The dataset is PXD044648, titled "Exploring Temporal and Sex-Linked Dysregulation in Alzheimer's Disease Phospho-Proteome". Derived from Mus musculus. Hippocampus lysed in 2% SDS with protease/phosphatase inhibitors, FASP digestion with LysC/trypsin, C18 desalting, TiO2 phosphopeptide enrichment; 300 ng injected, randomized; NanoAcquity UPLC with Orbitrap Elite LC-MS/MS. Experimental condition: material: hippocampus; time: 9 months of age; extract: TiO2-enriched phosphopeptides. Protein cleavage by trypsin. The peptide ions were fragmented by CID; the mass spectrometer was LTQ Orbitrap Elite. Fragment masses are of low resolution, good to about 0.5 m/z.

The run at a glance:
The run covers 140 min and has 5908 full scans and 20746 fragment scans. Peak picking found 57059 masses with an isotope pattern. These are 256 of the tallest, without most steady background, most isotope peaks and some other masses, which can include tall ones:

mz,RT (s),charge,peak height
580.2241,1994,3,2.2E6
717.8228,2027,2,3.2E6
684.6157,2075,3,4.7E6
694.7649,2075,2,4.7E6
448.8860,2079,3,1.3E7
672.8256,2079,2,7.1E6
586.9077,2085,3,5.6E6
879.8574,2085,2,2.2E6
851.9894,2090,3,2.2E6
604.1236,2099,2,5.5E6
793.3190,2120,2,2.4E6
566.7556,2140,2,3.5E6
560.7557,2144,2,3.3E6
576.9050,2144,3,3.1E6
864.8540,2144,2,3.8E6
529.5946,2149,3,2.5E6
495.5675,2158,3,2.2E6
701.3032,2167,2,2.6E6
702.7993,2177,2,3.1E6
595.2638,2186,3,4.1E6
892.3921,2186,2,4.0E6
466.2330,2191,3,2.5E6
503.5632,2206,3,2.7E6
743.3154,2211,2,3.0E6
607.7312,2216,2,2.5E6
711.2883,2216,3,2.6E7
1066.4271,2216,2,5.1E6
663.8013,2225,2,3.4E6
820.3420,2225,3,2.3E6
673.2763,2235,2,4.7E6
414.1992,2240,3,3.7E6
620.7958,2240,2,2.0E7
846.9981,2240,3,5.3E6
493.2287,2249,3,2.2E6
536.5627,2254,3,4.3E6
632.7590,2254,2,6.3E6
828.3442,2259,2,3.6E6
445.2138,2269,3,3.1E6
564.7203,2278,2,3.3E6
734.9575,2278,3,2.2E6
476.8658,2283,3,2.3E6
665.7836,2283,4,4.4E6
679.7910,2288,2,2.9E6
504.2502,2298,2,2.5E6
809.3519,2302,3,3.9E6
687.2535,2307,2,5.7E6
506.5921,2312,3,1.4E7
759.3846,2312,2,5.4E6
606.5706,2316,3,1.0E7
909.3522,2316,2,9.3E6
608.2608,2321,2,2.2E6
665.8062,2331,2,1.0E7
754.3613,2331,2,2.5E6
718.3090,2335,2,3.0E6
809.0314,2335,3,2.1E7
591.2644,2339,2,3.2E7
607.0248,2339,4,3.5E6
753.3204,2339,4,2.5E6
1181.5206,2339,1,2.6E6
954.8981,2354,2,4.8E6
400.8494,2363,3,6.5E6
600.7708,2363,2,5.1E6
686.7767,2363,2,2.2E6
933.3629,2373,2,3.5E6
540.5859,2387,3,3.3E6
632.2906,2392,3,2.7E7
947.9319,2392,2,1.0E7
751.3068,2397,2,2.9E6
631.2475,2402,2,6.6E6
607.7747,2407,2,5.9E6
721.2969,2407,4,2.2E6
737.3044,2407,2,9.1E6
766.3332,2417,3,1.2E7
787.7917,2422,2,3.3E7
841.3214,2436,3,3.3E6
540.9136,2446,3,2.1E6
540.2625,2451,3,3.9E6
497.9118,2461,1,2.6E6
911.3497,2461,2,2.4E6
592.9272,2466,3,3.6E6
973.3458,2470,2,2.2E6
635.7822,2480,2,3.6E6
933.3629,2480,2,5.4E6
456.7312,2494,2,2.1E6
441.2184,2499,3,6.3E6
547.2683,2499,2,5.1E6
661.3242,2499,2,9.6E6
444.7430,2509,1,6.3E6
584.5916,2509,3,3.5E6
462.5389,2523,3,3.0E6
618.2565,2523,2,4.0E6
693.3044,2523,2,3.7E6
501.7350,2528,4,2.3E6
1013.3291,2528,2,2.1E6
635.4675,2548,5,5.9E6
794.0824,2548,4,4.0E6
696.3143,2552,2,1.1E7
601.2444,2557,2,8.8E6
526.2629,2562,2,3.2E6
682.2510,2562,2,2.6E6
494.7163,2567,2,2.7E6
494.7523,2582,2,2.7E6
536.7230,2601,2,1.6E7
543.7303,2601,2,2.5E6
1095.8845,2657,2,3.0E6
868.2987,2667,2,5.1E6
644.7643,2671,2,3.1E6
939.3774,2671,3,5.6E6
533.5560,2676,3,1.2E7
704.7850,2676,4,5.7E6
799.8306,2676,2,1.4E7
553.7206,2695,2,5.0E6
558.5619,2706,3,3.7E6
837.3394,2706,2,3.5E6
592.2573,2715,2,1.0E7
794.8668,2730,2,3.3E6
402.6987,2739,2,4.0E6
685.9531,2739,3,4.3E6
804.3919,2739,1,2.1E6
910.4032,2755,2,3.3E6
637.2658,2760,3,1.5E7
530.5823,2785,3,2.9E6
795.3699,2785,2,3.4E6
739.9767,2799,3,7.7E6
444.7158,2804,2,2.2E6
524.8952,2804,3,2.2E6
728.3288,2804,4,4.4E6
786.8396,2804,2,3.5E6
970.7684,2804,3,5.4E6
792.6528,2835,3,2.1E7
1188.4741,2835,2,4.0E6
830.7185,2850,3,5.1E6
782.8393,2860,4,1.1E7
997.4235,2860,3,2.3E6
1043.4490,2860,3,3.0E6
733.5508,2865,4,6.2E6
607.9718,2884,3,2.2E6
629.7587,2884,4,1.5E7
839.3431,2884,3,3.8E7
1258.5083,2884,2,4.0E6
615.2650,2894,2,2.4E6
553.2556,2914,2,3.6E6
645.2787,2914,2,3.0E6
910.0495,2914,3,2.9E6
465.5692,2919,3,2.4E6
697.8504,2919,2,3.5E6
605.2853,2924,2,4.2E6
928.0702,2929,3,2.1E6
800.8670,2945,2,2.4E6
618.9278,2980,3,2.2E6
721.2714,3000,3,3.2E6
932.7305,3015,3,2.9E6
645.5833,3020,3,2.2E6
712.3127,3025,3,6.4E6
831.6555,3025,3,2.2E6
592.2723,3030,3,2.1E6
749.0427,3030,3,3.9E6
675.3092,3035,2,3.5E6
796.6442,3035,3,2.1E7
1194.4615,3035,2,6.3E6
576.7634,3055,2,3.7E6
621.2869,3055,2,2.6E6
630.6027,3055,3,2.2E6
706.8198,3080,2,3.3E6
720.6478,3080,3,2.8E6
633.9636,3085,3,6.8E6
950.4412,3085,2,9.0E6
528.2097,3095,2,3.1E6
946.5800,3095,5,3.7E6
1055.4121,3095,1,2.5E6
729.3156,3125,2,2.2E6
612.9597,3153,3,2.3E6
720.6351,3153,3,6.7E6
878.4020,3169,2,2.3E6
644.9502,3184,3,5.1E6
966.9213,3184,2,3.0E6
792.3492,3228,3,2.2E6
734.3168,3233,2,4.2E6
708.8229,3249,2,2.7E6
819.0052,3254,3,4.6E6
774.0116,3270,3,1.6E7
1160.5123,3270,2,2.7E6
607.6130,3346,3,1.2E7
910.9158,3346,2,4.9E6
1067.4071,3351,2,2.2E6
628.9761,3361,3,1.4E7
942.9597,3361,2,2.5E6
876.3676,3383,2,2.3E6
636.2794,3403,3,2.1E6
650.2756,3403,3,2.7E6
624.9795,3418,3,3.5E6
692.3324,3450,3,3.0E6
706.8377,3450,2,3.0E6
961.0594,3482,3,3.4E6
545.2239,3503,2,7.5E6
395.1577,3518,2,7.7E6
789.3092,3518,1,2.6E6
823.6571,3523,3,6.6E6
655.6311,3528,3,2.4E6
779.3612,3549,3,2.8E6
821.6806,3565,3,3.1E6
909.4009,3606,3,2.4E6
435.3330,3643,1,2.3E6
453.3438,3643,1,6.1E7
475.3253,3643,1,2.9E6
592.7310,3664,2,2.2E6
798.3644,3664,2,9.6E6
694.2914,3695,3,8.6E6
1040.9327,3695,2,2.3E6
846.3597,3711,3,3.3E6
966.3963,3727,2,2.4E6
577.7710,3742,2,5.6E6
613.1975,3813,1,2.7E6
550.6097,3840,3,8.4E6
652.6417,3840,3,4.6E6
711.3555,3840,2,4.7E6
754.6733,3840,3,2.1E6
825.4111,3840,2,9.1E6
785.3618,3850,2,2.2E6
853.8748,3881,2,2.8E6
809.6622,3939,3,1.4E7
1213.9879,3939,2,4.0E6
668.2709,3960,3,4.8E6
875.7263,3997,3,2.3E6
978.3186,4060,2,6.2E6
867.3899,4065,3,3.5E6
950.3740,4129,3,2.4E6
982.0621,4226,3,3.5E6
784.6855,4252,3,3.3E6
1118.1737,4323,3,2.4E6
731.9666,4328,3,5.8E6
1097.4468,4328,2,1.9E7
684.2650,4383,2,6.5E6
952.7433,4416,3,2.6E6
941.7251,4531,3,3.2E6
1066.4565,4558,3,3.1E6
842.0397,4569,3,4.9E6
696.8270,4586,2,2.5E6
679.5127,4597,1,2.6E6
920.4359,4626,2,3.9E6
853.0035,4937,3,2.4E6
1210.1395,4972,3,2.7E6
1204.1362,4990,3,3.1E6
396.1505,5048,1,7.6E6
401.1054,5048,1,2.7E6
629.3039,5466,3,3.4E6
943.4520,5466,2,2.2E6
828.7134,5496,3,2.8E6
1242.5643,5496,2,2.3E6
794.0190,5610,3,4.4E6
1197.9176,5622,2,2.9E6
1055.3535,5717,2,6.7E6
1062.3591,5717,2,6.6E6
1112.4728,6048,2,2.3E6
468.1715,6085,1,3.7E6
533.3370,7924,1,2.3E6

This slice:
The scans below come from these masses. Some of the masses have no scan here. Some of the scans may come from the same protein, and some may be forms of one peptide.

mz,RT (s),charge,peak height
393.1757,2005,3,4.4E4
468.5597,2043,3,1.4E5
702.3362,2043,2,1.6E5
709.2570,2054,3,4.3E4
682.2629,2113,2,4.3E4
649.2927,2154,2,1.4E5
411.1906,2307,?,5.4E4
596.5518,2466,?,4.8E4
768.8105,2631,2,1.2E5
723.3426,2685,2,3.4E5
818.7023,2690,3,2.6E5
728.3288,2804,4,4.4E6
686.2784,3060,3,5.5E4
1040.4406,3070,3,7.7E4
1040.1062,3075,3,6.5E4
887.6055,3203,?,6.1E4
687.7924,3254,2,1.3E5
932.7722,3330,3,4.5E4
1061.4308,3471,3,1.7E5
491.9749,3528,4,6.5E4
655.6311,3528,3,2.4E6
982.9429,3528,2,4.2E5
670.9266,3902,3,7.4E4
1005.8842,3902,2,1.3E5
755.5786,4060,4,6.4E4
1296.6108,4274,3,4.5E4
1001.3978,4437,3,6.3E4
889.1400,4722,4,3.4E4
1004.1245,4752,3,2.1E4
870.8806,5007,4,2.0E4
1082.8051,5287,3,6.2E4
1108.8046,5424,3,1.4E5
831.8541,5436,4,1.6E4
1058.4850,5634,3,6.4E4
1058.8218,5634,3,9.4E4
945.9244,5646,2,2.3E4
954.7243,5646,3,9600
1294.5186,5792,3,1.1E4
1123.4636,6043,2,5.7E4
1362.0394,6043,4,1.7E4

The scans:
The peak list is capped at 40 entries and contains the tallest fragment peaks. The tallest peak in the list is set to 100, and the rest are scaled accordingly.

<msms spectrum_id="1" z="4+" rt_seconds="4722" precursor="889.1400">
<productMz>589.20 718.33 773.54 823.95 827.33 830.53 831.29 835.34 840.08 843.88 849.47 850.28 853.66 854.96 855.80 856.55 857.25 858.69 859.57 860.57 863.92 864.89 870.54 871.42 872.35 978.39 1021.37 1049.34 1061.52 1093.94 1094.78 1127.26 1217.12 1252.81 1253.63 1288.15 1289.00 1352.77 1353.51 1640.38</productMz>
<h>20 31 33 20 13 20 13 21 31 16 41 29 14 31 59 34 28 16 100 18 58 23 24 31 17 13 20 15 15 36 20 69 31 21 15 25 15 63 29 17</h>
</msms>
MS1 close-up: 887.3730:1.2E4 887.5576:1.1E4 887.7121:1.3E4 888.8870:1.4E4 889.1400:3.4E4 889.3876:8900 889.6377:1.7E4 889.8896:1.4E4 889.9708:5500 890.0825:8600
Top hit: KLGGLLPAGGEN(deam)GPEAT(ph)DVSDEDEAAEMEDEAVR isolated at M+1 (prob. 50%) / KLGGLLPAGGENGPEATDVS(ph)DEDEAAEMEDEAVR isolated at M+2 (prob. 20%) / KLGGLLPAGGENGPEAT(ph)DVSDEDEAAEMEDEAVR isolated at M+2 (prob. 20%)
Annotated peaks (top candidate):
m/z 589.20: y5
m/z 718.33: y6
m/z 773.54: b17-H3PO4++
m/z 849.47: y7
m/z 850.28: y7 isotope
m/z 978.39: y8
m/z 1049.34: y9
m/z 1217.12: b24++
m/z 1252.81: b25++
m/z 1288.15: b26++
m/z 1352.77: b27++
m/z 1640.38: b32++

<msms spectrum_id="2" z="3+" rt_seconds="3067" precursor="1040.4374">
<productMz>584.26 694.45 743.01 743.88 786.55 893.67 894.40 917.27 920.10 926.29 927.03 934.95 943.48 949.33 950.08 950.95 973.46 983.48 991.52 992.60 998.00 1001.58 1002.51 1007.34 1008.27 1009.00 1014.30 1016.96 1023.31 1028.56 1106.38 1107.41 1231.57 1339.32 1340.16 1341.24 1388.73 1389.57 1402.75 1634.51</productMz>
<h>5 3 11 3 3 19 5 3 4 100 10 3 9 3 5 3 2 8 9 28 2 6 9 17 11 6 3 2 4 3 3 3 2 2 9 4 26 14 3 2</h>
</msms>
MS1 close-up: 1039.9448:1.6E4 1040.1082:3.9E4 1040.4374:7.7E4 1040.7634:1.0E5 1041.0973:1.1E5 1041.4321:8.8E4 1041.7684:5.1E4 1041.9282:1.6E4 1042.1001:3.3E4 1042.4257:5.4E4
Top hit: GGSLGC(cam)QTETDPDTQSPPYM(ox)GATS(ph)PPKDK isolated at M+1 (prob. 65%) / GGSLGC(cam)QTETDPDTQSPPY(ph)M(ox)GATSPPKDK isolated at M+1 (prob. 10%) / GGSLGC(cam)QTETDPDTQSPPYM(ox)GAT(ph)SPPKDK isolated at M+1 (prob. 5%) / other (prob. 20%)
These differ only in where the modification sits.
Annotated peaks (top candidate):
m/z 584.26: y5
m/z 743.01: y13++
m/z 786.55: y14++
m/z 991.52: b10
m/z 998.00: y18-H2O++
m/z 1002.51: y27+++
m/z 1106.38: b11
m/z 1402.75: y25++
m/z 1634.51: b16

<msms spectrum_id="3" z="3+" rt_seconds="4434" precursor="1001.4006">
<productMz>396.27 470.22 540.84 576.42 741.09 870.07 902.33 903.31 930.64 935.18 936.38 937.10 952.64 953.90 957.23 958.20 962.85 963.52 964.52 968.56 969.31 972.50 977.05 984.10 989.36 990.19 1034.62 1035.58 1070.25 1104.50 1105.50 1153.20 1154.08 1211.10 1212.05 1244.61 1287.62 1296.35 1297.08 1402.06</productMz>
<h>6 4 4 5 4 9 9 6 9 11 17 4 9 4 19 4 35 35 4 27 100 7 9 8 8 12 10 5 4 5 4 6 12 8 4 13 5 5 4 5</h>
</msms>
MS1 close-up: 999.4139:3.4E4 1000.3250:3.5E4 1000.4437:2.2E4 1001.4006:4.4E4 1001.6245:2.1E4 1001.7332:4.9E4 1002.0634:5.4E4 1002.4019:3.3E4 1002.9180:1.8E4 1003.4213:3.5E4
Top hit: AQNS(ph)TDS(ph)AAEEEEEAEAAAFPEAYRR (prob. 75%) / AQNST(ph)DS(ph)AAEEEEEAEAAAFPEAYRR (prob. 20%)
These differ only in where the modification sits.
Annotated peaks (top candidate):
m/z 396.27: y6++
m/z 540.84: y9++
m/z 576.42: y10++
m/z 741.09: y13++
m/z 870.07: y15++
m/z 935.18: b8
m/z 984.10: b19-H3PO4++
m/z 989.36: b9-NH3
m/z 990.19: y17-H2O++
m/z 1034.62: y18++
m/z 1070.25: y19++
m/z 1104.50: y20-H3PO4++
m/z 1287.62: b24-H3PO4++
m/z 1296.35: y23-H3PO4++
m/z 1402.06: y24++

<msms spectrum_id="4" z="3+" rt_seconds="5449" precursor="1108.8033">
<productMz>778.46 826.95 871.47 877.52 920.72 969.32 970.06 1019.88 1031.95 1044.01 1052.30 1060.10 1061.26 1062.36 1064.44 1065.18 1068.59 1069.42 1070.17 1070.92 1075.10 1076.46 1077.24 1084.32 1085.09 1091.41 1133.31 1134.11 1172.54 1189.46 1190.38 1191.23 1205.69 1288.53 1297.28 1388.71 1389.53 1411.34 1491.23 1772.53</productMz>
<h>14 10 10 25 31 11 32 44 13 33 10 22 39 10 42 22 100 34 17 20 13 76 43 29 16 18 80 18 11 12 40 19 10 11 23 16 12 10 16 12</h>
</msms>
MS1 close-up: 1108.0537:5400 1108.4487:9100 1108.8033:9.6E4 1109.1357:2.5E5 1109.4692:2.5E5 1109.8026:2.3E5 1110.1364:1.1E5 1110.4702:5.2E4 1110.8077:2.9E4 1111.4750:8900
Top hit: DTSSNDINGGVEPTPSTVS(ph)T(ph)PS(ph)PSADLLGLR (prob. 15%) / DTSSNDINGGVEPTPS(ph)TVST(ph)PS(ph)PSADLLGLR (prob. 10%) / DTSSNDINGGVEPTPSTVS(ph)T(ph)PSPS(ph)ADLLGLR (prob. 5%) / DTSSNDINGGVEPTPST(ph)VST(ph)PS(ph)PSADLLGLR (prob. 5%) / other (prob. 65%)
These differ only in where the modification sits.
Annotated peaks (top candidate):
m/z 826.95: y14++
m/z 877.52: y15++ or b18-H2O++
m/z 969.32: y17++
m/z 970.06: b19++
m/z 1019.88: y18++
m/z 1068.59: y19++
m/z 1076.46: p-H3PO4+++
m/z 1084.32: y20-H3PO4++
m/z 1133.31: y20++
m/z 1172.54: b12-NH3
m/z 1189.46: b12
m/z 1205.69: y11
m/z 1288.53: y12-H3PO4

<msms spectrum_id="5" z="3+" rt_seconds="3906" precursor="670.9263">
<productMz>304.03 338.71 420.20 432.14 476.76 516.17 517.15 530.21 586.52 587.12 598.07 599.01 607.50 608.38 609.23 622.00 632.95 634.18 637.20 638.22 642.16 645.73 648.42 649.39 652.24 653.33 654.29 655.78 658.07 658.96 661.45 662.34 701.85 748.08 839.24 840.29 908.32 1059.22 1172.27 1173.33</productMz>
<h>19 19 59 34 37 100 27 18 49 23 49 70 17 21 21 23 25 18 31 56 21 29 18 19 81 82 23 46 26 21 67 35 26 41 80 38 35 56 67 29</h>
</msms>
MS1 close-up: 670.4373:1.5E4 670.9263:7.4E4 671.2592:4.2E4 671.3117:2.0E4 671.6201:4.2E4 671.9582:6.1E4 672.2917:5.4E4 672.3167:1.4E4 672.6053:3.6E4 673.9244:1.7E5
Top hit: GDIYC(cam)S(ph)DPALYC(cam)PDER (prob. 85%) / other (prob. 15%)
Annotated peaks:
m/z 304.03: y2
m/z 338.71: y5++
m/z 420.20: y6++
m/z 476.76: y7++
m/z 516.17: y4
m/z 517.15: y4 isotope
m/z 530.21: b9++
m/z 586.52: b10++
m/z 638.22: p-H3PO4+++
m/z 658.07: y5-H2O
m/z 701.85: y11++
m/z 748.08: b12++ or b13-H3PO4++
m/z 839.24: y6
m/z 840.29: y6 isotope
m/z 1059.22: b9
m/z 1172.27: b10
m/z 1173.33: b10 isotope

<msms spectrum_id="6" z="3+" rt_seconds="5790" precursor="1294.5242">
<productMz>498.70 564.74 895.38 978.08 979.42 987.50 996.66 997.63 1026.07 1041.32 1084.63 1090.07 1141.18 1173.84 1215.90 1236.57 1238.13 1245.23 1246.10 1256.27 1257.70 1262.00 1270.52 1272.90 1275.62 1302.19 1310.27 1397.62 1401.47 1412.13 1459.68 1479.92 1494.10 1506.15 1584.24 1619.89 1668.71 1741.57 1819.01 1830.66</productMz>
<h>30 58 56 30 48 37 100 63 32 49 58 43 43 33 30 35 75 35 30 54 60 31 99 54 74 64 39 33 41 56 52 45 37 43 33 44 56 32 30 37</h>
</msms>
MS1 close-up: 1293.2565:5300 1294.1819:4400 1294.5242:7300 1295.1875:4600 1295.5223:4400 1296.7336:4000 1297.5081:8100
Top hit: DNPAFS(ph)MLNDSDDDVIYGS(ph)DYEEMPLQNGQAIR isolated at M+2 (prob. 40%) / DNPAFSMLNDS(ph)DDDVIYGS(ph)DYEEMPLQNGQAIR isolated at M+2 (prob. 30%) / other (prob. 30%)
These differ only in where the modification sits.
Annotated peaks (top candidate):
m/z 996.66: y9
m/z 997.63: y9 isotope
m/z 1026.07: y17++
m/z 1619.89: b28-H3PO4++
m/z 1741.57: y29++
m/z 1830.66: y15

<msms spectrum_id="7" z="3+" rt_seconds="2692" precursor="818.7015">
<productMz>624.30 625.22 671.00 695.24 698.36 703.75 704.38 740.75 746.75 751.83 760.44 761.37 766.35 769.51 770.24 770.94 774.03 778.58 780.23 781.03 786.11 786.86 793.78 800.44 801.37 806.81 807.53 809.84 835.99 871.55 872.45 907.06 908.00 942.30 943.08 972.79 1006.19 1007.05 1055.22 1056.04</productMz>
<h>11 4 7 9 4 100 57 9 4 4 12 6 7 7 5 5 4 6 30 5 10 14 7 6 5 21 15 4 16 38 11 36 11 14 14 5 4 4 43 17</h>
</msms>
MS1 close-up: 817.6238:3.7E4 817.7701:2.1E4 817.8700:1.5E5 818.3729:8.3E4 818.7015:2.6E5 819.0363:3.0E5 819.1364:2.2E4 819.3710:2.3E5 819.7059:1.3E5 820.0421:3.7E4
Top hit: ESEPQAAADATEVKES(ph)TEEKPK (prob. 50%) / ESEPQAAADATEVKEST(ph)EEKPK (prob. 25%) / ESEPQAAADAT(ph)EVKESTEEKPK (prob. 15%)
These differ only in where the modification sits.
Annotated peaks (top candidate):
m/z 624.30: b6-H2O
m/z 695.24: b7-H2O
m/z 703.75: y19+++
m/z 766.35: b8-H2O
m/z 786.11: p-H3PO4+++
m/z 786.86: y14-H3PO4++
m/z 800.44: y7-H3PO4
m/z 835.99: y14++
m/z 871.55: y15++
m/z 907.06: y16++
m/z 942.30: y17++ or a10
m/z 1055.22: y19++

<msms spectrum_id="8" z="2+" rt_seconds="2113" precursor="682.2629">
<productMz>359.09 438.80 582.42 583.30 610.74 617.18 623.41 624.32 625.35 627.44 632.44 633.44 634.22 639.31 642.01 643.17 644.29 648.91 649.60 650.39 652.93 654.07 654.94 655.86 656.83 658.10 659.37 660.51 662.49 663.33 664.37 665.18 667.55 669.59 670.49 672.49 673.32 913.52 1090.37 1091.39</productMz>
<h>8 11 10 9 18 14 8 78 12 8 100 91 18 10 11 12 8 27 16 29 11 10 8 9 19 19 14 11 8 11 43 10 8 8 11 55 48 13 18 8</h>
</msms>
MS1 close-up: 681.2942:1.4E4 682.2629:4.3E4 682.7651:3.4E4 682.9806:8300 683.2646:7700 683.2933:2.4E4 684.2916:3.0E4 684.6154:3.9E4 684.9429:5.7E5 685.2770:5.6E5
Top hit: LC(cam)SSS(ph)SSDTSPR (prob. 20%) / LC(cam)SSSS(ph)SDTSPR (prob. 15%) / LC(cam)SS(ph)SSSDTSPR (prob. 15%) / LC(cam)S(ph)SSSSDTSPR (prob. 15%) / other (prob. 35%)
These differ only in where the modification sits.
Annotated peaks (top candidate):
m/z 359.09: y3
m/z 662.49: y6
m/z 1090.37: y10

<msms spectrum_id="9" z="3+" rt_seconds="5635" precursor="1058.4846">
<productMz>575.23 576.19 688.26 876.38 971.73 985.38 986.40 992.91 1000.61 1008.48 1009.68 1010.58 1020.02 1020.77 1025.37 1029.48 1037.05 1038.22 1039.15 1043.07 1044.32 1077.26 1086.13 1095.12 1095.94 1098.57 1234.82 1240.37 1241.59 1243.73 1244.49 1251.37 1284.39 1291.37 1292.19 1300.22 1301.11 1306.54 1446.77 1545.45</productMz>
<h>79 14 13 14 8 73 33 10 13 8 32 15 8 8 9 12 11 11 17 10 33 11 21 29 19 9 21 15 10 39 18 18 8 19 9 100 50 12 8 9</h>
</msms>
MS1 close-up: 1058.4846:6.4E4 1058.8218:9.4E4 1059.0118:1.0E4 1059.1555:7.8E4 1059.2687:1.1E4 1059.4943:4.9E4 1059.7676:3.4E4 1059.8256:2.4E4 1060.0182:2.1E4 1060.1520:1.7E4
Top hit: S(ph)PQGLSDTGYSSDGISGSLGEIPSLIPSDEK (prob. 60%) / SPQGLS(ph)DTGYSSDGISGSLGEIPSLIPSDEK (prob. 15%) / SPQGLSDT(ph)GYSSDGISGSLGEIPSLIPSDEK (prob. 5%) / other (prob. 20%)
These differ only in where the modification sits.
Annotated peaks (top candidate):
m/z 575.23: y5
m/z 576.19: y5 isotope
m/z 688.26: y6
m/z 985.38: y9
m/z 986.40: y9 isotope
m/z 1029.48: b21-H2O++
m/z 1038.22: b21++
m/z 1044.32: y21++
m/z 1086.13: b10 or b22-H2O++
m/z 1095.12: b22++
m/z 1098.57: y10
m/z 1243.73: b25++
m/z 1251.37: b26-H3PO4++
m/z 1284.39: y12
m/z 1300.22: b26++
m/z 1306.54: y26++
m/z 1545.45: b15

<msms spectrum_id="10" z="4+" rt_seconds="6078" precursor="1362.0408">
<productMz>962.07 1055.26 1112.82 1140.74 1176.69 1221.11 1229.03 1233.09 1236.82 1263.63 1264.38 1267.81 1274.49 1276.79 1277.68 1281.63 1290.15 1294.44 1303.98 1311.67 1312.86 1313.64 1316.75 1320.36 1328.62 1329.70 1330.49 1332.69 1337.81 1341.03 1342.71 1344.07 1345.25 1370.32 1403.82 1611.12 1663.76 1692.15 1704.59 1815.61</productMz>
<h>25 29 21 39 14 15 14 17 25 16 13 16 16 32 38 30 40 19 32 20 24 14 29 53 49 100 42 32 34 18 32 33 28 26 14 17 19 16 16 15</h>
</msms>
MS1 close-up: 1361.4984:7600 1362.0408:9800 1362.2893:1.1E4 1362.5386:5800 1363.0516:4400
Top hit: none found

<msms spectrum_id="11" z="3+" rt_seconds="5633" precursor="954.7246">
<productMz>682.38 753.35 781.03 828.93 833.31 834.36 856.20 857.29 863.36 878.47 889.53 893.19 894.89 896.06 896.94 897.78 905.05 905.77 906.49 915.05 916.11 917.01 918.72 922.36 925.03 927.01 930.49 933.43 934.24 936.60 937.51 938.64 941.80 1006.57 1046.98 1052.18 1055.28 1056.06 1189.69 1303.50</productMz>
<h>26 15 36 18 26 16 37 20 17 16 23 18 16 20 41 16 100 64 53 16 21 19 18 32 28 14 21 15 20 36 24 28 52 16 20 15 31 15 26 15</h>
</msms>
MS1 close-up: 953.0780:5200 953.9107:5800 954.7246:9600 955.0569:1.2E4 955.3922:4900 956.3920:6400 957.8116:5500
Top hit: (ac)-AAAAAAAAAAGDS(ph)DSWDADTFSMEDPVR (prob. 25%) / (ac)-AAAAAAAAAAGDSDS(ph)WDADTFSMEDPVR (prob. 25%) / (ac)-AAAAAAAAAAGDSDSWDADT(ph)FSMEDPVR (prob. 5%) / other (prob. 45%)
These differ only in where the modification sits.
Annotated peaks (top candidate):
m/z 682.38: b9
m/z 753.35: b10
m/z 833.31: y7
m/z 834.36: y7 isotope
m/z 922.36: p-H3PO4+++
m/z 941.80: b20++
m/z 1006.57: y18-H3PO4++ or b21-H2O++
m/z 1055.28: y18++

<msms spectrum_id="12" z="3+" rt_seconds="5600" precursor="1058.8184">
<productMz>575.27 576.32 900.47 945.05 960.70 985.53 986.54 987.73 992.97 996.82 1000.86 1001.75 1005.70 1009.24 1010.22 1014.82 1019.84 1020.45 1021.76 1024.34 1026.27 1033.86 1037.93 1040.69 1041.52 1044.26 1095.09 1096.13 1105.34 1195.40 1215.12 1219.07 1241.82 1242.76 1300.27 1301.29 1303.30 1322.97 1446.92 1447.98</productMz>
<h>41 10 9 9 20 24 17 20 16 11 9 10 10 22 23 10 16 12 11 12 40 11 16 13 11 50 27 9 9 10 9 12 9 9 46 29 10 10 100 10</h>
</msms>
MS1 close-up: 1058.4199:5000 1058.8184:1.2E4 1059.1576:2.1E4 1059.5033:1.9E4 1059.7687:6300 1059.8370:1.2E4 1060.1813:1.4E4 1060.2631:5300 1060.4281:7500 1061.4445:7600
Top hit: S(ph)PQGLSDTGYSSDGISGSLGEIPSLIPSDEK isolated at M+1 (prob. 45%) / SPQGLS(ph)DTGYSSDGISGSLGEIPSLIPSDEK isolated at M+1 (prob. 5%) / other (prob. 50%)
These differ only in where the modification sits.
Annotated peaks (top candidate):
m/z 575.27: y5
m/z 576.32: y5 isotope
m/z 900.47: y18++
m/z 985.53: y9
m/z 986.54: y9 isotope
m/z 1000.86: y20++
m/z 1026.27: p-H3PO4+++
m/z 1044.26: y21++
m/z 1300.27: b26++

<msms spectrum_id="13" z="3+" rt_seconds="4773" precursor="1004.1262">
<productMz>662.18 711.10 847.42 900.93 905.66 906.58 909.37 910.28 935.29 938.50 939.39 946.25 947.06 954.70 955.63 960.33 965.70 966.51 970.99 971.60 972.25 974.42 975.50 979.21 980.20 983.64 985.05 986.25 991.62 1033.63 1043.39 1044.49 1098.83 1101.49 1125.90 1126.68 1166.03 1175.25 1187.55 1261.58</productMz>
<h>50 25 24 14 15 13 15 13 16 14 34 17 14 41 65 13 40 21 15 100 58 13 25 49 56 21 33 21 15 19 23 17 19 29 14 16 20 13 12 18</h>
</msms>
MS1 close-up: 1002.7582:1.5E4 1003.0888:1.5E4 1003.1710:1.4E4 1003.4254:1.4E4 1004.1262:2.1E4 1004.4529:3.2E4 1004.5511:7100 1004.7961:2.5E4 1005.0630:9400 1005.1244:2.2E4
Top hit: GRIPIVAQNSEEES(ph)PLS(ph)PVGQPMGMAR (prob. 65%) / GRIPIVAQNS(ph)EEESPLS(ph)PVGQPMGMAR (prob. 20%) / other (prob. 15%)
These differ only in where the modification sits.
Annotated peaks (top candidate):
m/z 662.18: y6
m/z 711.10: y13++
m/z 847.42: y8
m/z 900.93: b16++
m/z 935.29: b17-H3PO4++
m/z 946.25: y9
m/z 971.60: p-H3PO4+++
m/z 975.50: b17-H2O++
m/z 1033.63: b19-H3PO4++
m/z 1043.39: y10
m/z 1044.49: y10 isotope
m/z 1125.90: b21-H3PO4++
m/z 1166.03: b21-H2O++
m/z 1175.25: b21++

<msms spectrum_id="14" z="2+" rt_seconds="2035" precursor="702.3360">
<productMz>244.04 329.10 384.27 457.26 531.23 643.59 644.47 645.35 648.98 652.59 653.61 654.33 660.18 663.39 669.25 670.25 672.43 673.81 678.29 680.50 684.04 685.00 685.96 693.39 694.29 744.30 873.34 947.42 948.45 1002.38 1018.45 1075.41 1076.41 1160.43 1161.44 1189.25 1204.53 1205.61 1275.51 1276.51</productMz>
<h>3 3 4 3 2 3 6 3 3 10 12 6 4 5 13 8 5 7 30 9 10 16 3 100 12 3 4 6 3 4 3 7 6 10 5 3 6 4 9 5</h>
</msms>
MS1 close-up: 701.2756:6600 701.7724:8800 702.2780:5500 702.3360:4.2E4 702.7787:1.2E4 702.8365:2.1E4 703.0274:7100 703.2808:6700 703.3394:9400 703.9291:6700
Top hit: KAEGAGTEEEGTPK (prob. 99%)
Annotated peaks:
m/z 244.04: y2
m/z 329.10: b3
m/z 384.27: y4-H2O
m/z 457.26: b5
m/z 531.23: y5
m/z 660.18: y6
m/z 693.39: p-H2O++
m/z 744.30: b8
m/z 947.42: y9
m/z 948.45: y9 isotope
m/z 1002.38: b10
m/z 1018.45: y10
m/z 1075.41: y11
m/z 1076.41: y11 isotope
m/z 1160.43: b12
m/z 1161.44: b12 isotope
m/z 1204.53: y12
m/z 1205.61: y12 isotope
m/z 1275.51: y13
m/z 1276.51: y13 isotope

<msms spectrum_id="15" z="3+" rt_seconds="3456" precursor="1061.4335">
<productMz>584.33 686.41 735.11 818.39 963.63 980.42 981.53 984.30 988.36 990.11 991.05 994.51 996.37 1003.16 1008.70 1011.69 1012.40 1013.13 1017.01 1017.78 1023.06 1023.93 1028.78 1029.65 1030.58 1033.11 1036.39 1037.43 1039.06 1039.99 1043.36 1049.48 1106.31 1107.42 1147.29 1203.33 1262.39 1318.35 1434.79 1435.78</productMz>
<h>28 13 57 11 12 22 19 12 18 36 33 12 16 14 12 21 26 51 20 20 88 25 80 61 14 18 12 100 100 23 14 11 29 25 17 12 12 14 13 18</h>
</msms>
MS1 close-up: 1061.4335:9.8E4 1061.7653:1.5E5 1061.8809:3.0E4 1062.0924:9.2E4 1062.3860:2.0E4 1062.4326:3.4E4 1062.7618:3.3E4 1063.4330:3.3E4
Top hit: GGSLGC(cam)QTETDPDTQS(ph)PPYMGATS(ph)PPKDK (prob. 75%) / GGSLGC(cam)QTETDPDTQS(ph)PPYMGAT(ph)SPPKDK (prob. 5%) / other (prob. 20%)
These differ only in where the modification sits.
Annotated peaks (top candidate):
m/z 584.33: y5
m/z 735.11: y13++
m/z 818.39: y14++
m/z 980.42: y9
m/z 990.11: y18-H3PO4++ or y17++
m/z 994.51: y26+++
m/z 1028.78: p-H3PO4+++
m/z 1036.39: b19++
m/z 1039.06: y18++
m/z 1106.31: b11
m/z 1107.42: b11 isotope
m/z 1147.29: y20++
m/z 1203.33: b12
m/z 1262.39: y22++
m/z 1318.35: b13
m/z 1434.79: y25++

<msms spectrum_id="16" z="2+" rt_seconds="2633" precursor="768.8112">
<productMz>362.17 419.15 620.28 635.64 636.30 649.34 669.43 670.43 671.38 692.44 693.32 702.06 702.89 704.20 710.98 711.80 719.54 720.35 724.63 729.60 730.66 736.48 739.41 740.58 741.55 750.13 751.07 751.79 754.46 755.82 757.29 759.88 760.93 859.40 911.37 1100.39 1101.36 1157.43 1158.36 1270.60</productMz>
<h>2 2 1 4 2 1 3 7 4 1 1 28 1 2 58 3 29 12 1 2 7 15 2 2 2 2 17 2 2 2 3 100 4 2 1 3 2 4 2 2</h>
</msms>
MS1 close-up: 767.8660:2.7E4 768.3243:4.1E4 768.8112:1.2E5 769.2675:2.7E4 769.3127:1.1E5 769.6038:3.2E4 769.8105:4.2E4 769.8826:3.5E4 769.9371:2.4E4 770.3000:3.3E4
Top hit: EHLGPGSS(ph)QEMER (prob. 80%) / EHLGPGS(ph)SQEMER (prob. 15%)
These differ only in where the modification sits.
Annotated peaks (top candidate):
m/z 635.64: y11++
m/z 704.20: y12++
m/z 719.54: p-H3PO4++
m/z 759.88: p-H2O++
m/z 1100.39: y9
m/z 1101.36: y9 isotope
m/z 1157.43: y10
m/z 1158.36: y10 isotope

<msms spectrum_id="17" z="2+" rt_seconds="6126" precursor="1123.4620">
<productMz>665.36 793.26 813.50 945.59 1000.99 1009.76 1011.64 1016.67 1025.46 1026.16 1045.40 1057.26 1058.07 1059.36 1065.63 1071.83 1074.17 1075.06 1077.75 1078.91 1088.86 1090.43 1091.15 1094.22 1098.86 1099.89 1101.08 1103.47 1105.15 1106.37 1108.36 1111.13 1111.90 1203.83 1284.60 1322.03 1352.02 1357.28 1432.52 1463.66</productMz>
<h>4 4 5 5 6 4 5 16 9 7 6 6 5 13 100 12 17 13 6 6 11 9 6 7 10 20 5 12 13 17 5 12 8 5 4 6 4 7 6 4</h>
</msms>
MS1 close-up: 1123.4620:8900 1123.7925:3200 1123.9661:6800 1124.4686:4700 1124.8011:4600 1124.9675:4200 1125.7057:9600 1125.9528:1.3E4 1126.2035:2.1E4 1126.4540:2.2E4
Top hit: DMEAISEDTDFEEEDEITK (prob. 50%) / other (prob. 50%)
Annotated peaks:
m/z 1065.63: y18++

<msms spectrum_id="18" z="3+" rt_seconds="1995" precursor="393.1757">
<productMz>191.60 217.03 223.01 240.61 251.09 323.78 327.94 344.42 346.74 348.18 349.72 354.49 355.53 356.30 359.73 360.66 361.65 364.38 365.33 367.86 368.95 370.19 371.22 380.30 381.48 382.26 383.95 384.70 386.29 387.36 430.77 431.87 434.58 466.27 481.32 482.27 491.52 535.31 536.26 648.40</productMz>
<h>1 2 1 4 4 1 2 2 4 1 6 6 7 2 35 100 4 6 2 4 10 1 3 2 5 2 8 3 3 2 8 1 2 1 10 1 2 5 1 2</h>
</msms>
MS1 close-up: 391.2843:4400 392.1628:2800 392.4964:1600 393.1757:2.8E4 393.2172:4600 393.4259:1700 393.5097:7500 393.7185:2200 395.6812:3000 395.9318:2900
Top hit: RRS(ph)PS(ph)LSSK (prob. 50%) / other (prob. 50%)
Annotated peaks:
m/z 349.72: y6++
m/z 360.66: p-H3PO4+++
m/z 380.30: b6-H3PO4++

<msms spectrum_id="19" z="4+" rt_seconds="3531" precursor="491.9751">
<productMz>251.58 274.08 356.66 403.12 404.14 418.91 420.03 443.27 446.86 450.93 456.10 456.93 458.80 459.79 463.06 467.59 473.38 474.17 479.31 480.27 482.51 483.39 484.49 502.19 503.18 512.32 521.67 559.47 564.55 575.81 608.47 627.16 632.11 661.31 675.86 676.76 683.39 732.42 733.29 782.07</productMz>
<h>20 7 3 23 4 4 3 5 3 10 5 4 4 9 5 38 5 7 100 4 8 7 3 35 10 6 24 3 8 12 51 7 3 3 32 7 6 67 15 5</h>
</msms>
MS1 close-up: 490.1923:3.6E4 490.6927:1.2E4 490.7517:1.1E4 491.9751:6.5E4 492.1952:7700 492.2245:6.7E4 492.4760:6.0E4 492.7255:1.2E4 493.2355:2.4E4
Top hit: AAFS(ph)KDES(ph)KEPIVEVR (prob. 99%)
Annotated peaks:
m/z 251.58: y4++
m/z 274.08: y2
m/z 403.12: y3
m/z 404.14: y3 isotope
m/z 450.93: b11+++
m/z 467.59: p-H3PO4++++
m/z 502.19: y4
m/z 503.18: y4 isotope
m/z 521.67: b13+++
m/z 575.81: y14-H3PO4+++
m/z 608.47: y14+++
m/z 675.86: b11++
m/z 683.39: b12-H3PO4++
m/z 732.42: b12++

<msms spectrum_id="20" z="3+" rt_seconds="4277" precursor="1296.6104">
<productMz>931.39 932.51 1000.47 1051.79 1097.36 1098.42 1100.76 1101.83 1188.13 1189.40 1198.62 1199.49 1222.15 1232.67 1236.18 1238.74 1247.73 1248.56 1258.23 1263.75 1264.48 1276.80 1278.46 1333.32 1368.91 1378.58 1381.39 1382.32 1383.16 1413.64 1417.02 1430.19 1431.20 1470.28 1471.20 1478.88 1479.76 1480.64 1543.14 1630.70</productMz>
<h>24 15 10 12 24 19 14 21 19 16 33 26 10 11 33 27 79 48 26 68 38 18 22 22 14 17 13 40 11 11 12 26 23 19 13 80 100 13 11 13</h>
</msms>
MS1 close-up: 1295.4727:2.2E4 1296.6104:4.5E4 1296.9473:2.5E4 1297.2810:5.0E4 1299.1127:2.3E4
Top hit: ALDEVTSSQPPPPPPPPPPTQEAQETTPS(ph)LDEELSK isolated at M+1 (prob. 35%) / ALDEVTSSQPPPPPPPPPPTQEAQETTPSLDEELS(ph)K isolated at M+1 (prob. 30%) / ALDEVTSSQPPPPPPPPPPTQEAQETT(ph)PSLDEELSK isolated at M+1 (prob. 15%) / other (prob. 20%)
These differ only in where the modification sits.
Annotated peaks (top candidate):
m/z 931.39: b9
m/z 932.51: b9 isotope
m/z 1000.47: y8
m/z 1097.36: y9
m/z 1098.42: y9 isotope
m/z 1198.62: y10
m/z 1199.49: y10 isotope
m/z 1236.18: y22++
m/z 1263.75: p-H3PO4+++
m/z 1333.32: y24++
m/z 1381.39: y26-H3PO4++ or y25++
m/z 1430.19: y26++
m/z 1478.88: y27++ or b29-H3PO4++
m/z 1543.14: y28++

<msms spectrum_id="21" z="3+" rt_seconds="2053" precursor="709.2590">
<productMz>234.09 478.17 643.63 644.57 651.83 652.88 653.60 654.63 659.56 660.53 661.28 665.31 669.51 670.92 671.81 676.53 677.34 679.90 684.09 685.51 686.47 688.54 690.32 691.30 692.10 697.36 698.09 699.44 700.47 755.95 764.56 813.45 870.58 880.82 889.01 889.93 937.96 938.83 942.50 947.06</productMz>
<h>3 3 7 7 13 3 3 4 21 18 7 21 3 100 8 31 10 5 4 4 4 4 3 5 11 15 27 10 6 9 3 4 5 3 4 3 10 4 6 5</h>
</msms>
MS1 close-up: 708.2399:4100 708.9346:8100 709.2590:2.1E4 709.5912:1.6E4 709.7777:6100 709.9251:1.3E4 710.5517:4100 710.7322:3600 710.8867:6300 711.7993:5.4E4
Top hit: QNGSNDSDRYS(ph)DNDEDSK (prob. 65%) / QNGSNDSDRY(ph)SDNDEDSK (prob. 20%) / QNGSNDS(ph)DRYSDNDEDSK (prob. 15%)
These differ only in where the modification sits.
Annotated peaks (top candidate):
m/z 234.09: y2
m/z 478.17: y4
m/z 661.28: b12-H3PO4++
m/z 676.53: p-H3PO4+++
m/z 690.32: y6-NH3
m/z 755.95: y12++
m/z 764.56: y13-H3PO4++
m/z 813.45: y13++
m/z 870.58: y14++
m/z 937.96: b16-H2O++
m/z 942.50: y16++
m/z 947.06: b16++

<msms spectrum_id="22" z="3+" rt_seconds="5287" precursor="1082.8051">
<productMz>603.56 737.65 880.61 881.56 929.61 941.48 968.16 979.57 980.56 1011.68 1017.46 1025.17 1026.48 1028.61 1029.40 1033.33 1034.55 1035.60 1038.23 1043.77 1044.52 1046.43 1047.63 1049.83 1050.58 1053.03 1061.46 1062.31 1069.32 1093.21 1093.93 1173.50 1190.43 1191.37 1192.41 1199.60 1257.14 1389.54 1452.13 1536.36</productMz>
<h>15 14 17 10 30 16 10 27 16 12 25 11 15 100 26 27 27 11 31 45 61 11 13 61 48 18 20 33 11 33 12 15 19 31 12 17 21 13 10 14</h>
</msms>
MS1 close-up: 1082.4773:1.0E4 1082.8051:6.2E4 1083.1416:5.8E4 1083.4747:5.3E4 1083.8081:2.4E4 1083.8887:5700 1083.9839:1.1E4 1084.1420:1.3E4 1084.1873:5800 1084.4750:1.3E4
Top hit: not identified

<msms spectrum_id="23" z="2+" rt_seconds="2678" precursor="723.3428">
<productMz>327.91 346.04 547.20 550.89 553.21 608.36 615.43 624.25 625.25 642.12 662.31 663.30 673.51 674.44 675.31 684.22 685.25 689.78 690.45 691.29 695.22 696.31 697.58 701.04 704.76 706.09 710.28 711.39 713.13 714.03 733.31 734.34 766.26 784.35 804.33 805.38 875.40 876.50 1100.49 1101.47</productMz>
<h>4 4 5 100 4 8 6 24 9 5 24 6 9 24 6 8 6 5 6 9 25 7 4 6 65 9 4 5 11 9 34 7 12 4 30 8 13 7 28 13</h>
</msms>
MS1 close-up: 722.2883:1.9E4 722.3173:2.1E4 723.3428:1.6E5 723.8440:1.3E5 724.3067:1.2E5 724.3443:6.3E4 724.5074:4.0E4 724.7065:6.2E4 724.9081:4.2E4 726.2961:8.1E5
Top hit: ESEPQAAADATEVK (prob. 99%)
Annotated peaks:
m/z 327.91: b3-H2O
m/z 346.04: b3
m/z 547.20: y5
m/z 550.89: y11++
m/z 553.21: b5-H2O
m/z 615.43: y12++
m/z 624.25: b6-H2O
m/z 642.12: b6
m/z 662.31: y6
m/z 663.30: y6 isotope
m/z 695.22: b7-H2O
m/z 713.13: b7
m/z 733.31: y7
m/z 734.34: y7 isotope
m/z 766.26: b8-H2O
m/z 784.35: b8
m/z 804.33: y8
m/z 805.38: y8 isotope
m/z 875.40: y9
m/z 876.50: y9 isotope
m/z 1100.49: y11
m/z 1101.47: y11 isotope

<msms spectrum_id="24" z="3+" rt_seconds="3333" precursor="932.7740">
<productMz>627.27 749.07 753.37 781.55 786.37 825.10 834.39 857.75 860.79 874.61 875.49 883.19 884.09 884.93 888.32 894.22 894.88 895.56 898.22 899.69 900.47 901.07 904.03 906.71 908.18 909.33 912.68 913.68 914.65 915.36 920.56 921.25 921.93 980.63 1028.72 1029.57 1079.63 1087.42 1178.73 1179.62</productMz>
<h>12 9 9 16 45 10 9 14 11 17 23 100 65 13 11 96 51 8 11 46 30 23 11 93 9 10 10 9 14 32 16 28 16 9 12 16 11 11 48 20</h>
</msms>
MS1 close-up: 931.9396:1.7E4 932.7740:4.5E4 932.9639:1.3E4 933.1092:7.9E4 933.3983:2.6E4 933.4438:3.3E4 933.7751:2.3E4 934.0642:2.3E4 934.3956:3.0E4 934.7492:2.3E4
Top hit: QPSQPTTSQSLGQLQAHAAS(ph)APGSNPR (prob. 30%) / QPSQPTTSQS(ph)LGQLQAHAASAPGSNPR (prob. 20%) / QPSQPTTS(ph)QSLGQLQAHAASAPGSNPR (prob. 5%) / other (prob. 45%)
These differ only in where the modification sits.
Annotated peaks (top candidate):
m/z 627.27: y6
m/z 786.37: y23+++
m/z 895.56: b17++
m/z 909.33: y10-H3PO4
m/z 921.93: y18++ or b18-H2O++
m/z 1079.63: y21++
m/z 1178.73: y23++

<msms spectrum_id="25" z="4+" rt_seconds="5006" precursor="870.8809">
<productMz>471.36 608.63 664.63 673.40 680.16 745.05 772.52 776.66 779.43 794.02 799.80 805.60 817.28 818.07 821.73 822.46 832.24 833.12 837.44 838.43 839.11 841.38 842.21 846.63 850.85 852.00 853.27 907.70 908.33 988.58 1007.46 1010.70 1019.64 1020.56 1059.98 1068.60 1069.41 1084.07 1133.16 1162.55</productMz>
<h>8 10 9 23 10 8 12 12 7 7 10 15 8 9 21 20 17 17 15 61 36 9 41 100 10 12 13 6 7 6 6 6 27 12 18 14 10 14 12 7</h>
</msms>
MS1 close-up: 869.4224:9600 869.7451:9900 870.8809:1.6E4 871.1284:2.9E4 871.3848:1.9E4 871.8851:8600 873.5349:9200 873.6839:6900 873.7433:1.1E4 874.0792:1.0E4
Top hit: no reliable match

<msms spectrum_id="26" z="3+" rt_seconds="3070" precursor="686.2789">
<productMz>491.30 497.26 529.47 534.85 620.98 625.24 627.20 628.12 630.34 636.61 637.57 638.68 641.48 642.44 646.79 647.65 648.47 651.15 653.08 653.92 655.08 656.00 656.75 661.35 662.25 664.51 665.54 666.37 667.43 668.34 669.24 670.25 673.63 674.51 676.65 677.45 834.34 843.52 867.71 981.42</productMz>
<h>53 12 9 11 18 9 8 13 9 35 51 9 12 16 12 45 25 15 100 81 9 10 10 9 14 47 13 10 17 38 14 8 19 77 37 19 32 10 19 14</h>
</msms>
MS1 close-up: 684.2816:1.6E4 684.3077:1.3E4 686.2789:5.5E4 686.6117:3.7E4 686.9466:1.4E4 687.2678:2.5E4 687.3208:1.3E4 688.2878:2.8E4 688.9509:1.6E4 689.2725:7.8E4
Top hit: KDS(ph)FSQESSPSS(ph)PSDLAK (prob. 15%) / KDSFS(ph)QESSPSS(ph)PSDLAK (prob. 15%) / KDSFSQESS(ph)PSS(ph)PSDLAK (prob. 10%) / other (prob. 60%)
These differ only in where the modification sits.
Annotated peaks (top candidate):
m/z 491.30: y9++
m/z 534.85: y10++
m/z 627.20: b5-H2O
m/z 628.12: b5-NH3
m/z 630.34: y6
m/z 981.42: y9

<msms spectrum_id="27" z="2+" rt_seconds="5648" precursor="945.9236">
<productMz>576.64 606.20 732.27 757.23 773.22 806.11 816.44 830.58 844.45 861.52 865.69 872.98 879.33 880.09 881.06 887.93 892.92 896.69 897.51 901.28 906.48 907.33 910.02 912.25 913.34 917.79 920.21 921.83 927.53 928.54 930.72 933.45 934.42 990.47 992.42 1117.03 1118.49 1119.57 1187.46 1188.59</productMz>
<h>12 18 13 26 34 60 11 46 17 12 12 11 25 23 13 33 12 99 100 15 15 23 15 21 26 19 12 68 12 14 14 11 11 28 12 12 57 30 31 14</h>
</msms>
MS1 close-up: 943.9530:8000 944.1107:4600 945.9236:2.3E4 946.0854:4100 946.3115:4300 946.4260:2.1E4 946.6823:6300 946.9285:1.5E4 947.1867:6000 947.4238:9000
Top hit: FLALMREEGAS(ph)PLDFD (prob. 99%)
Annotated peaks:
m/z 606.20: y5
m/z 732.27: b6
m/z 773.22: y6
m/z 806.11: b14++
m/z 830.58: b15-H3PO4++
m/z 844.45: b7-NH3 or y7
m/z 861.52: b7
m/z 896.69: p-H3PO4++
m/z 901.28: y8
m/z 990.47: b8
m/z 1118.49: b10
m/z 1119.57: b10 isotope
m/z 1187.46: b11-H3PO4
m/z 1188.59: b11-H3PO4 isotope

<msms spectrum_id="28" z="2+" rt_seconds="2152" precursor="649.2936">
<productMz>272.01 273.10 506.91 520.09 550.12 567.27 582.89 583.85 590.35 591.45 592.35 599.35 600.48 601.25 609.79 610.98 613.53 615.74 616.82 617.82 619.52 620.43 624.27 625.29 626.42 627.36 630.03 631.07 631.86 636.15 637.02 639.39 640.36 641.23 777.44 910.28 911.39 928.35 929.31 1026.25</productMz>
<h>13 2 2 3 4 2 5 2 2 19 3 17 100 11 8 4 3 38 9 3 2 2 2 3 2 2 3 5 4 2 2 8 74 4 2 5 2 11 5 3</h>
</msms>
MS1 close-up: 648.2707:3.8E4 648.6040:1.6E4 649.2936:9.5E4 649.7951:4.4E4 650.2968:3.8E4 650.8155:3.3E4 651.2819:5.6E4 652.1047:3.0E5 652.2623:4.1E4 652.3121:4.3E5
Top hit: EELSASGKGS(ph)PR (prob. 65%) / EELS(ph)ASGKGSPR (prob. 15%) / EELSAS(ph)GKGSPR (prob. 10%)
These differ only in where the modification sits.
Annotated peaks (top candidate):
m/z 272.01: y2
m/z 520.09: y10++
m/z 599.35: b6-H2O
m/z 600.48: p-H3PO4++
m/z 624.27: y5
m/z 640.36: p-H2O++
m/z 928.35: b10-H3PO4
m/z 929.31: b10-H3PO4 isotope
m/z 1026.25: b10

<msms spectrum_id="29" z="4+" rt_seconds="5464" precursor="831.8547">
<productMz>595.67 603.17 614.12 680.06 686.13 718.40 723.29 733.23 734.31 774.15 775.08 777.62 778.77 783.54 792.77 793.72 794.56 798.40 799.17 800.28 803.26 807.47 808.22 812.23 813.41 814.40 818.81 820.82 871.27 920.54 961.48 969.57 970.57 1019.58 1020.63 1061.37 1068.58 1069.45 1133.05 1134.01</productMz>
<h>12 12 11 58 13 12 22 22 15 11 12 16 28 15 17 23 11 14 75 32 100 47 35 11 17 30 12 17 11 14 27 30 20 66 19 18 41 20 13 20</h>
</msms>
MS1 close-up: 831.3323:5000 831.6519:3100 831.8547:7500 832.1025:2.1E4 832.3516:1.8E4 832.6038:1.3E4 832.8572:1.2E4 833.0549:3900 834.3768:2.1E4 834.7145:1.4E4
Top hit: DTSSNDINGGVEPTPSTVST(ph)PS(ph)PS(ph)ADLLGLR (prob. 5%) / DTSSNDINGGVEPT(ph)PSTVSTPS(ph)PS(ph)ADLLGLR (prob. 5%) / DTSSNDINGGVEPTPSTVS(ph)TPS(ph)PS(ph)ADLLGLR (prob. 5%) / DTSSNDINGGVEPT(ph)PSTVST(ph)PS(ph)PSADLLGLR (prob. 5%) / other (prob. 80%)
These differ only in where the modification sits.
Annotated peaks (top candidate):
m/z 603.17: b6-NH3
m/z 733.23: b7
m/z 807.47: p-H3PO4++++
m/z 961.48: b10
m/z 969.57: y17++
m/z 1019.58: y19-H3PO4++ or y18++
m/z 1068.58: y19++
m/z 1133.05: y20++

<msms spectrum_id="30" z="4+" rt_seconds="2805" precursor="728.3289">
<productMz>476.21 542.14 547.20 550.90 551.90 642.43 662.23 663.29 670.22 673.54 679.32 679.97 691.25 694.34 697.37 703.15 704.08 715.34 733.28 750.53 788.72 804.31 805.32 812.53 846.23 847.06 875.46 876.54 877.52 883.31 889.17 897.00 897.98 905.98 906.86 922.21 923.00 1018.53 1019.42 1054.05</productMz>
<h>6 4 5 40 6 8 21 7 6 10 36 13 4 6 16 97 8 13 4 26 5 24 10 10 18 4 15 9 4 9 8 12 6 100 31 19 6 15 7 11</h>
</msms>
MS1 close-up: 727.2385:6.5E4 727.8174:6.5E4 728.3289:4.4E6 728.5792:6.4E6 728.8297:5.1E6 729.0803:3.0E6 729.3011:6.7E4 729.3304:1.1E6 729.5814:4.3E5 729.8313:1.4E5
Relative to scan 23, this peptide measures about 1464.62 Da heavier. Shared peaks include scan 23's y5, y6, y8, y9 and y11++.
Top hit: KAEGAGTEEEGT(ph)PKESEPQAAADATEVK (prob. 70%) / KAEGAGTEEEGTPKES(ph)EPQAAADATEVK (prob. 15%) / other (prob. 15%)
These differ only in where the modification sits.
Annotated peaks (top candidate):
m/z 476.21: y4
m/z 547.20: y5
m/z 550.90: y11++
m/z 662.23: y6
m/z 663.29: y6 isotope
m/z 679.32: b19+++
m/z 715.34: y7-H2O
m/z 750.53: b22+++
m/z 804.31: y8
m/z 805.32: y8 isotope
m/z 812.53: b24+++
m/z 846.23: b25+++
m/z 875.46: y9
m/z 876.54: y9 isotope
m/z 889.17: b26+++
m/z 897.00: b17-H2O++
m/z 905.98: b17++
m/z 922.21: b27+++ or y27-H2O+++
m/z 1018.53: b19++
m/z 1054.05: b20++

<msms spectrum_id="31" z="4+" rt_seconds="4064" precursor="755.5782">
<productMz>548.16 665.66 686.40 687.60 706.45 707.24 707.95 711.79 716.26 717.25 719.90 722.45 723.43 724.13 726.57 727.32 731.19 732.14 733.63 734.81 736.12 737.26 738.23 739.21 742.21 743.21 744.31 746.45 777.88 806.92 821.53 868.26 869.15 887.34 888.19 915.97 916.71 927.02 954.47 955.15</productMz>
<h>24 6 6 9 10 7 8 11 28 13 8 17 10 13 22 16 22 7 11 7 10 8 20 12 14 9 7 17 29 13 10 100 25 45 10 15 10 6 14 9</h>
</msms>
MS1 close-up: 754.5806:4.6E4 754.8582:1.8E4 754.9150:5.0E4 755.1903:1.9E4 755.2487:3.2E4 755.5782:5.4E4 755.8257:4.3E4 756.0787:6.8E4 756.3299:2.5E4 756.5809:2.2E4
Top hit: ASDSGPSSSSSSSSS(ph)PPRTPFPYITC(cam)HR (prob. 30%) / ASDS(ph)GPSSSSSSSSSPPRTPFPYITC(cam)HR (prob. 10%) / ASDSGPSSSSSSSS(ph)SPPRTPFPYITC(cam)HR (prob. 5%) / AS(ph)DSGPSSSSSSSSSPPRTPFPYITC(cam)HR (prob. 5%) / other (prob. 50%)
These differ only in where the modification sits.
Annotated peaks (top candidate):
m/z 686.40: y5
m/z 719.90: y18+++
m/z 731.19: p-H3PO4++++
m/z 738.23: b16++ or b17-H3PO4++
m/z 777.88: y20+++ or b17-H2O++
m/z 868.26: y23+++
m/z 887.34: y24+++

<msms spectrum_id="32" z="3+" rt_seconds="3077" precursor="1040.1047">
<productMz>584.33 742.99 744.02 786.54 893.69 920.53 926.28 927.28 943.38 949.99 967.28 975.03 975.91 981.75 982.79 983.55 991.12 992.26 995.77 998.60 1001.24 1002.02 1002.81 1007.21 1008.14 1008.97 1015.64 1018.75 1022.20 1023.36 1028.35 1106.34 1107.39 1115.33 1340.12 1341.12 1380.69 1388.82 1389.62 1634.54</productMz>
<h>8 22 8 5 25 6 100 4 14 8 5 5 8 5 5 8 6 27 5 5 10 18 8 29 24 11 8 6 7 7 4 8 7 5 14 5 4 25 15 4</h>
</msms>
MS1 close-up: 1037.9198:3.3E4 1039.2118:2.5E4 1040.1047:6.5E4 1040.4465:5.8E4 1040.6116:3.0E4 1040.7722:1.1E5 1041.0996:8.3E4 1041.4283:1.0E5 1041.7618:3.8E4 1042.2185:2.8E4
Top hit: GGSLGC(cam)QTETDPDTQSPPYM(ox)GATS(ph)PPKDK (prob. 45%) / other (prob. 55%)
Annotated peaks:
m/z 584.33: y5
m/z 742.99: y13++
m/z 786.54: y14++
m/z 1007.21: y18++
m/z 1015.64: y19-H3PO4++
m/z 1106.34: b11
m/z 1107.39: b11 isotope
m/z 1115.33: y20++
m/z 1634.54: b16

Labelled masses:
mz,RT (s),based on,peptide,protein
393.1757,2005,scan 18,RRS(ph)PS(ph)LSSK (only a guess),"Srrm1, if the peptide is right"
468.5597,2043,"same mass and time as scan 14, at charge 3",KAEGAGTEEEGTPK,Basp1
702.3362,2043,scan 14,KAEGAGTEEEGTPK,Basp1
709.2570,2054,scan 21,QNGSNDSDRYS(ph)DNDEDSK (site uncertain),Tmpo
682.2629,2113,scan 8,LC(cam)SSS(ph)SSDTSPR (only a guess),"Zc3hc1, if the peptide is right"
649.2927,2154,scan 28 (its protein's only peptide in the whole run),EELSASGKGS(ph)PR (site uncertain),Aifm3 (rests on one peptide)
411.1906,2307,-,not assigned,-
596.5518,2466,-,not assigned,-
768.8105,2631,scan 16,EHLGPGSS(ph)QEMER (site uncertain),Scg2
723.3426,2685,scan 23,ESEPQAAADATEVK,Basp1
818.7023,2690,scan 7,ESEPQAAADATEVKES(ph)TEEKPK (site uncertain),Basp1
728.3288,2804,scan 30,KAEGAGTEEEGT(ph)PKESEPQAAADATEVK (site uncertain),Basp1
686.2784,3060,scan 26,KDS(ph)FSQESSPSS(ph)PSDLAK (only a guess),"Pclo, if the peptide is right"
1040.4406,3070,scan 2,GGSLGC(cam)QTETDPDTQSPPYM(ox)GATS(ph)PPKDK isolated at M+1 (site uncertain),Pclo
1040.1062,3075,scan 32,GGSLGC(cam)QTETDPDTQSPPYM(ox)GATS(ph)PPKDK (only a guess),"Pclo, if the peptide is right"
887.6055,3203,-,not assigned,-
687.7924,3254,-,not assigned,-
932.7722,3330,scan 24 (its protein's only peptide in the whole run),QPSQPTTSQSLGQLQAHAAS(ph)APGSNPR (only a guess),"Syt7 (or a close relative), if the peptide is right (rests on one peptide)"
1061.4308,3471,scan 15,GGSLGC(cam)QTETDPDTQS(ph)PPYMGATS(ph)PPKDK (site uncertain),Pclo
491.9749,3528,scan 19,AAFS(ph)KDES(ph)KEPIVEVR,Ncam1
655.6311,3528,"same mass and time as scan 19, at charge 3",AAFS(ph)KDES(ph)KEPIVEVR,Ncam1
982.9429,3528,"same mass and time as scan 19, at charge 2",AAFS(ph)KDES(ph)KEPIVEVR,Ncam1
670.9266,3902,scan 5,GDIYC(cam)S(ph)DPALYC(cam)PDER,Begain
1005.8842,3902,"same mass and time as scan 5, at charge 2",GDIYC(cam)S(ph)DPALYC(cam)PDER,Begain
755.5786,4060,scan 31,ASDSGPSSSSSSSSS(ph)PPRTPFPYITC(cam)HR (only a guess),"Dbn1, if the peptide is right"
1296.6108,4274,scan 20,ALDEVTSSQPPPPPPPPPPTQEAQETTPS(ph)LDEELSK isolated at M+1 (only a guess),"Dbn1, if the peptide is right"
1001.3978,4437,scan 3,AQNS(ph)TDS(ph)AAEEEEEAEAAAFPEAYRR (site uncertain),Begain
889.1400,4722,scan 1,KLGGLLPAGGEN(deam)GPEAT(ph)DVSDEDEAAEMEDEAVR isolated at M+1 (modification uncertain),Plcd1
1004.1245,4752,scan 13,GRIPIVAQNSEEES(ph)PLS(ph)PVGQPMGMAR (site uncertain),Pclo
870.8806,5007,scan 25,not assigned,-
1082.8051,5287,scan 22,not assigned,-
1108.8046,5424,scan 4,DTSSNDINGGVEPTPSTVS(ph)T(ph)PS(ph)PSADLLGLR (only a guess),"Ap2a1, if the peptide is right"
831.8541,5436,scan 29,DTSSNDINGGVEPTPSTVST(ph)PS(ph)PS(ph)ADLLGLR (only a guess),"Ap2a1, if the peptide is right"
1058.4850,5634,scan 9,S(ph)PQGLSDTGYSSDGISGSLGEIPSLIPSDEK (site uncertain),Pclo
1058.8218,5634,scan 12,S(ph)PQGLSDTGYSSDGISGSLGEIPSLIPSDEK isolated at M+1 (only a guess),"Pclo, if the peptide is right"
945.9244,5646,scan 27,FLALMREEGAS(ph)PLDFD,Nsf
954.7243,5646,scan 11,(ac)-AAAAAAAAAAGDS(ph)DSWDADTFSMEDPVR (only a guess),"Eif3j1 (or a close relative), if the peptide is right"
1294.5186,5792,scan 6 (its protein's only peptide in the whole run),DNPAFS(ph)MLNDSDDDVIYGS(ph)DYEEMPLQNGQAIR isolated at M+2 (only a guess),"Tmem181a, if the peptide is right (rests on one peptide)"
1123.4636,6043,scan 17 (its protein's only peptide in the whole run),DMEAISEDTDFEEEDEITK (only a guess),"Arid4b, if the peptide is right (rests on one peptide)"
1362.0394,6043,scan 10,not assigned,-

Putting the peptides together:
- Scans 2, 9, 13 and 15: 3 peptides of Protein piccolo (Pclo, Q9QYX7). These scans cover residues 1292-1322, 3491-3519 and 4277-4303 of its 5068 residues. Scans 12, 26 and 32 may belong here too.
- Scans 3 and 5: 2 peptides of Brain-enriched guanylate kinase-associated protein (Begain, Q68EF6). These scans cover residues 224-239 and 259-284 of its 600 residues.
- Scans 7, 14, 23 and 30: 4 peptides of Brain acid soluble protein 1 (Basp1, Q91XV3). These scans cover residues 25-60 of its 226 residues.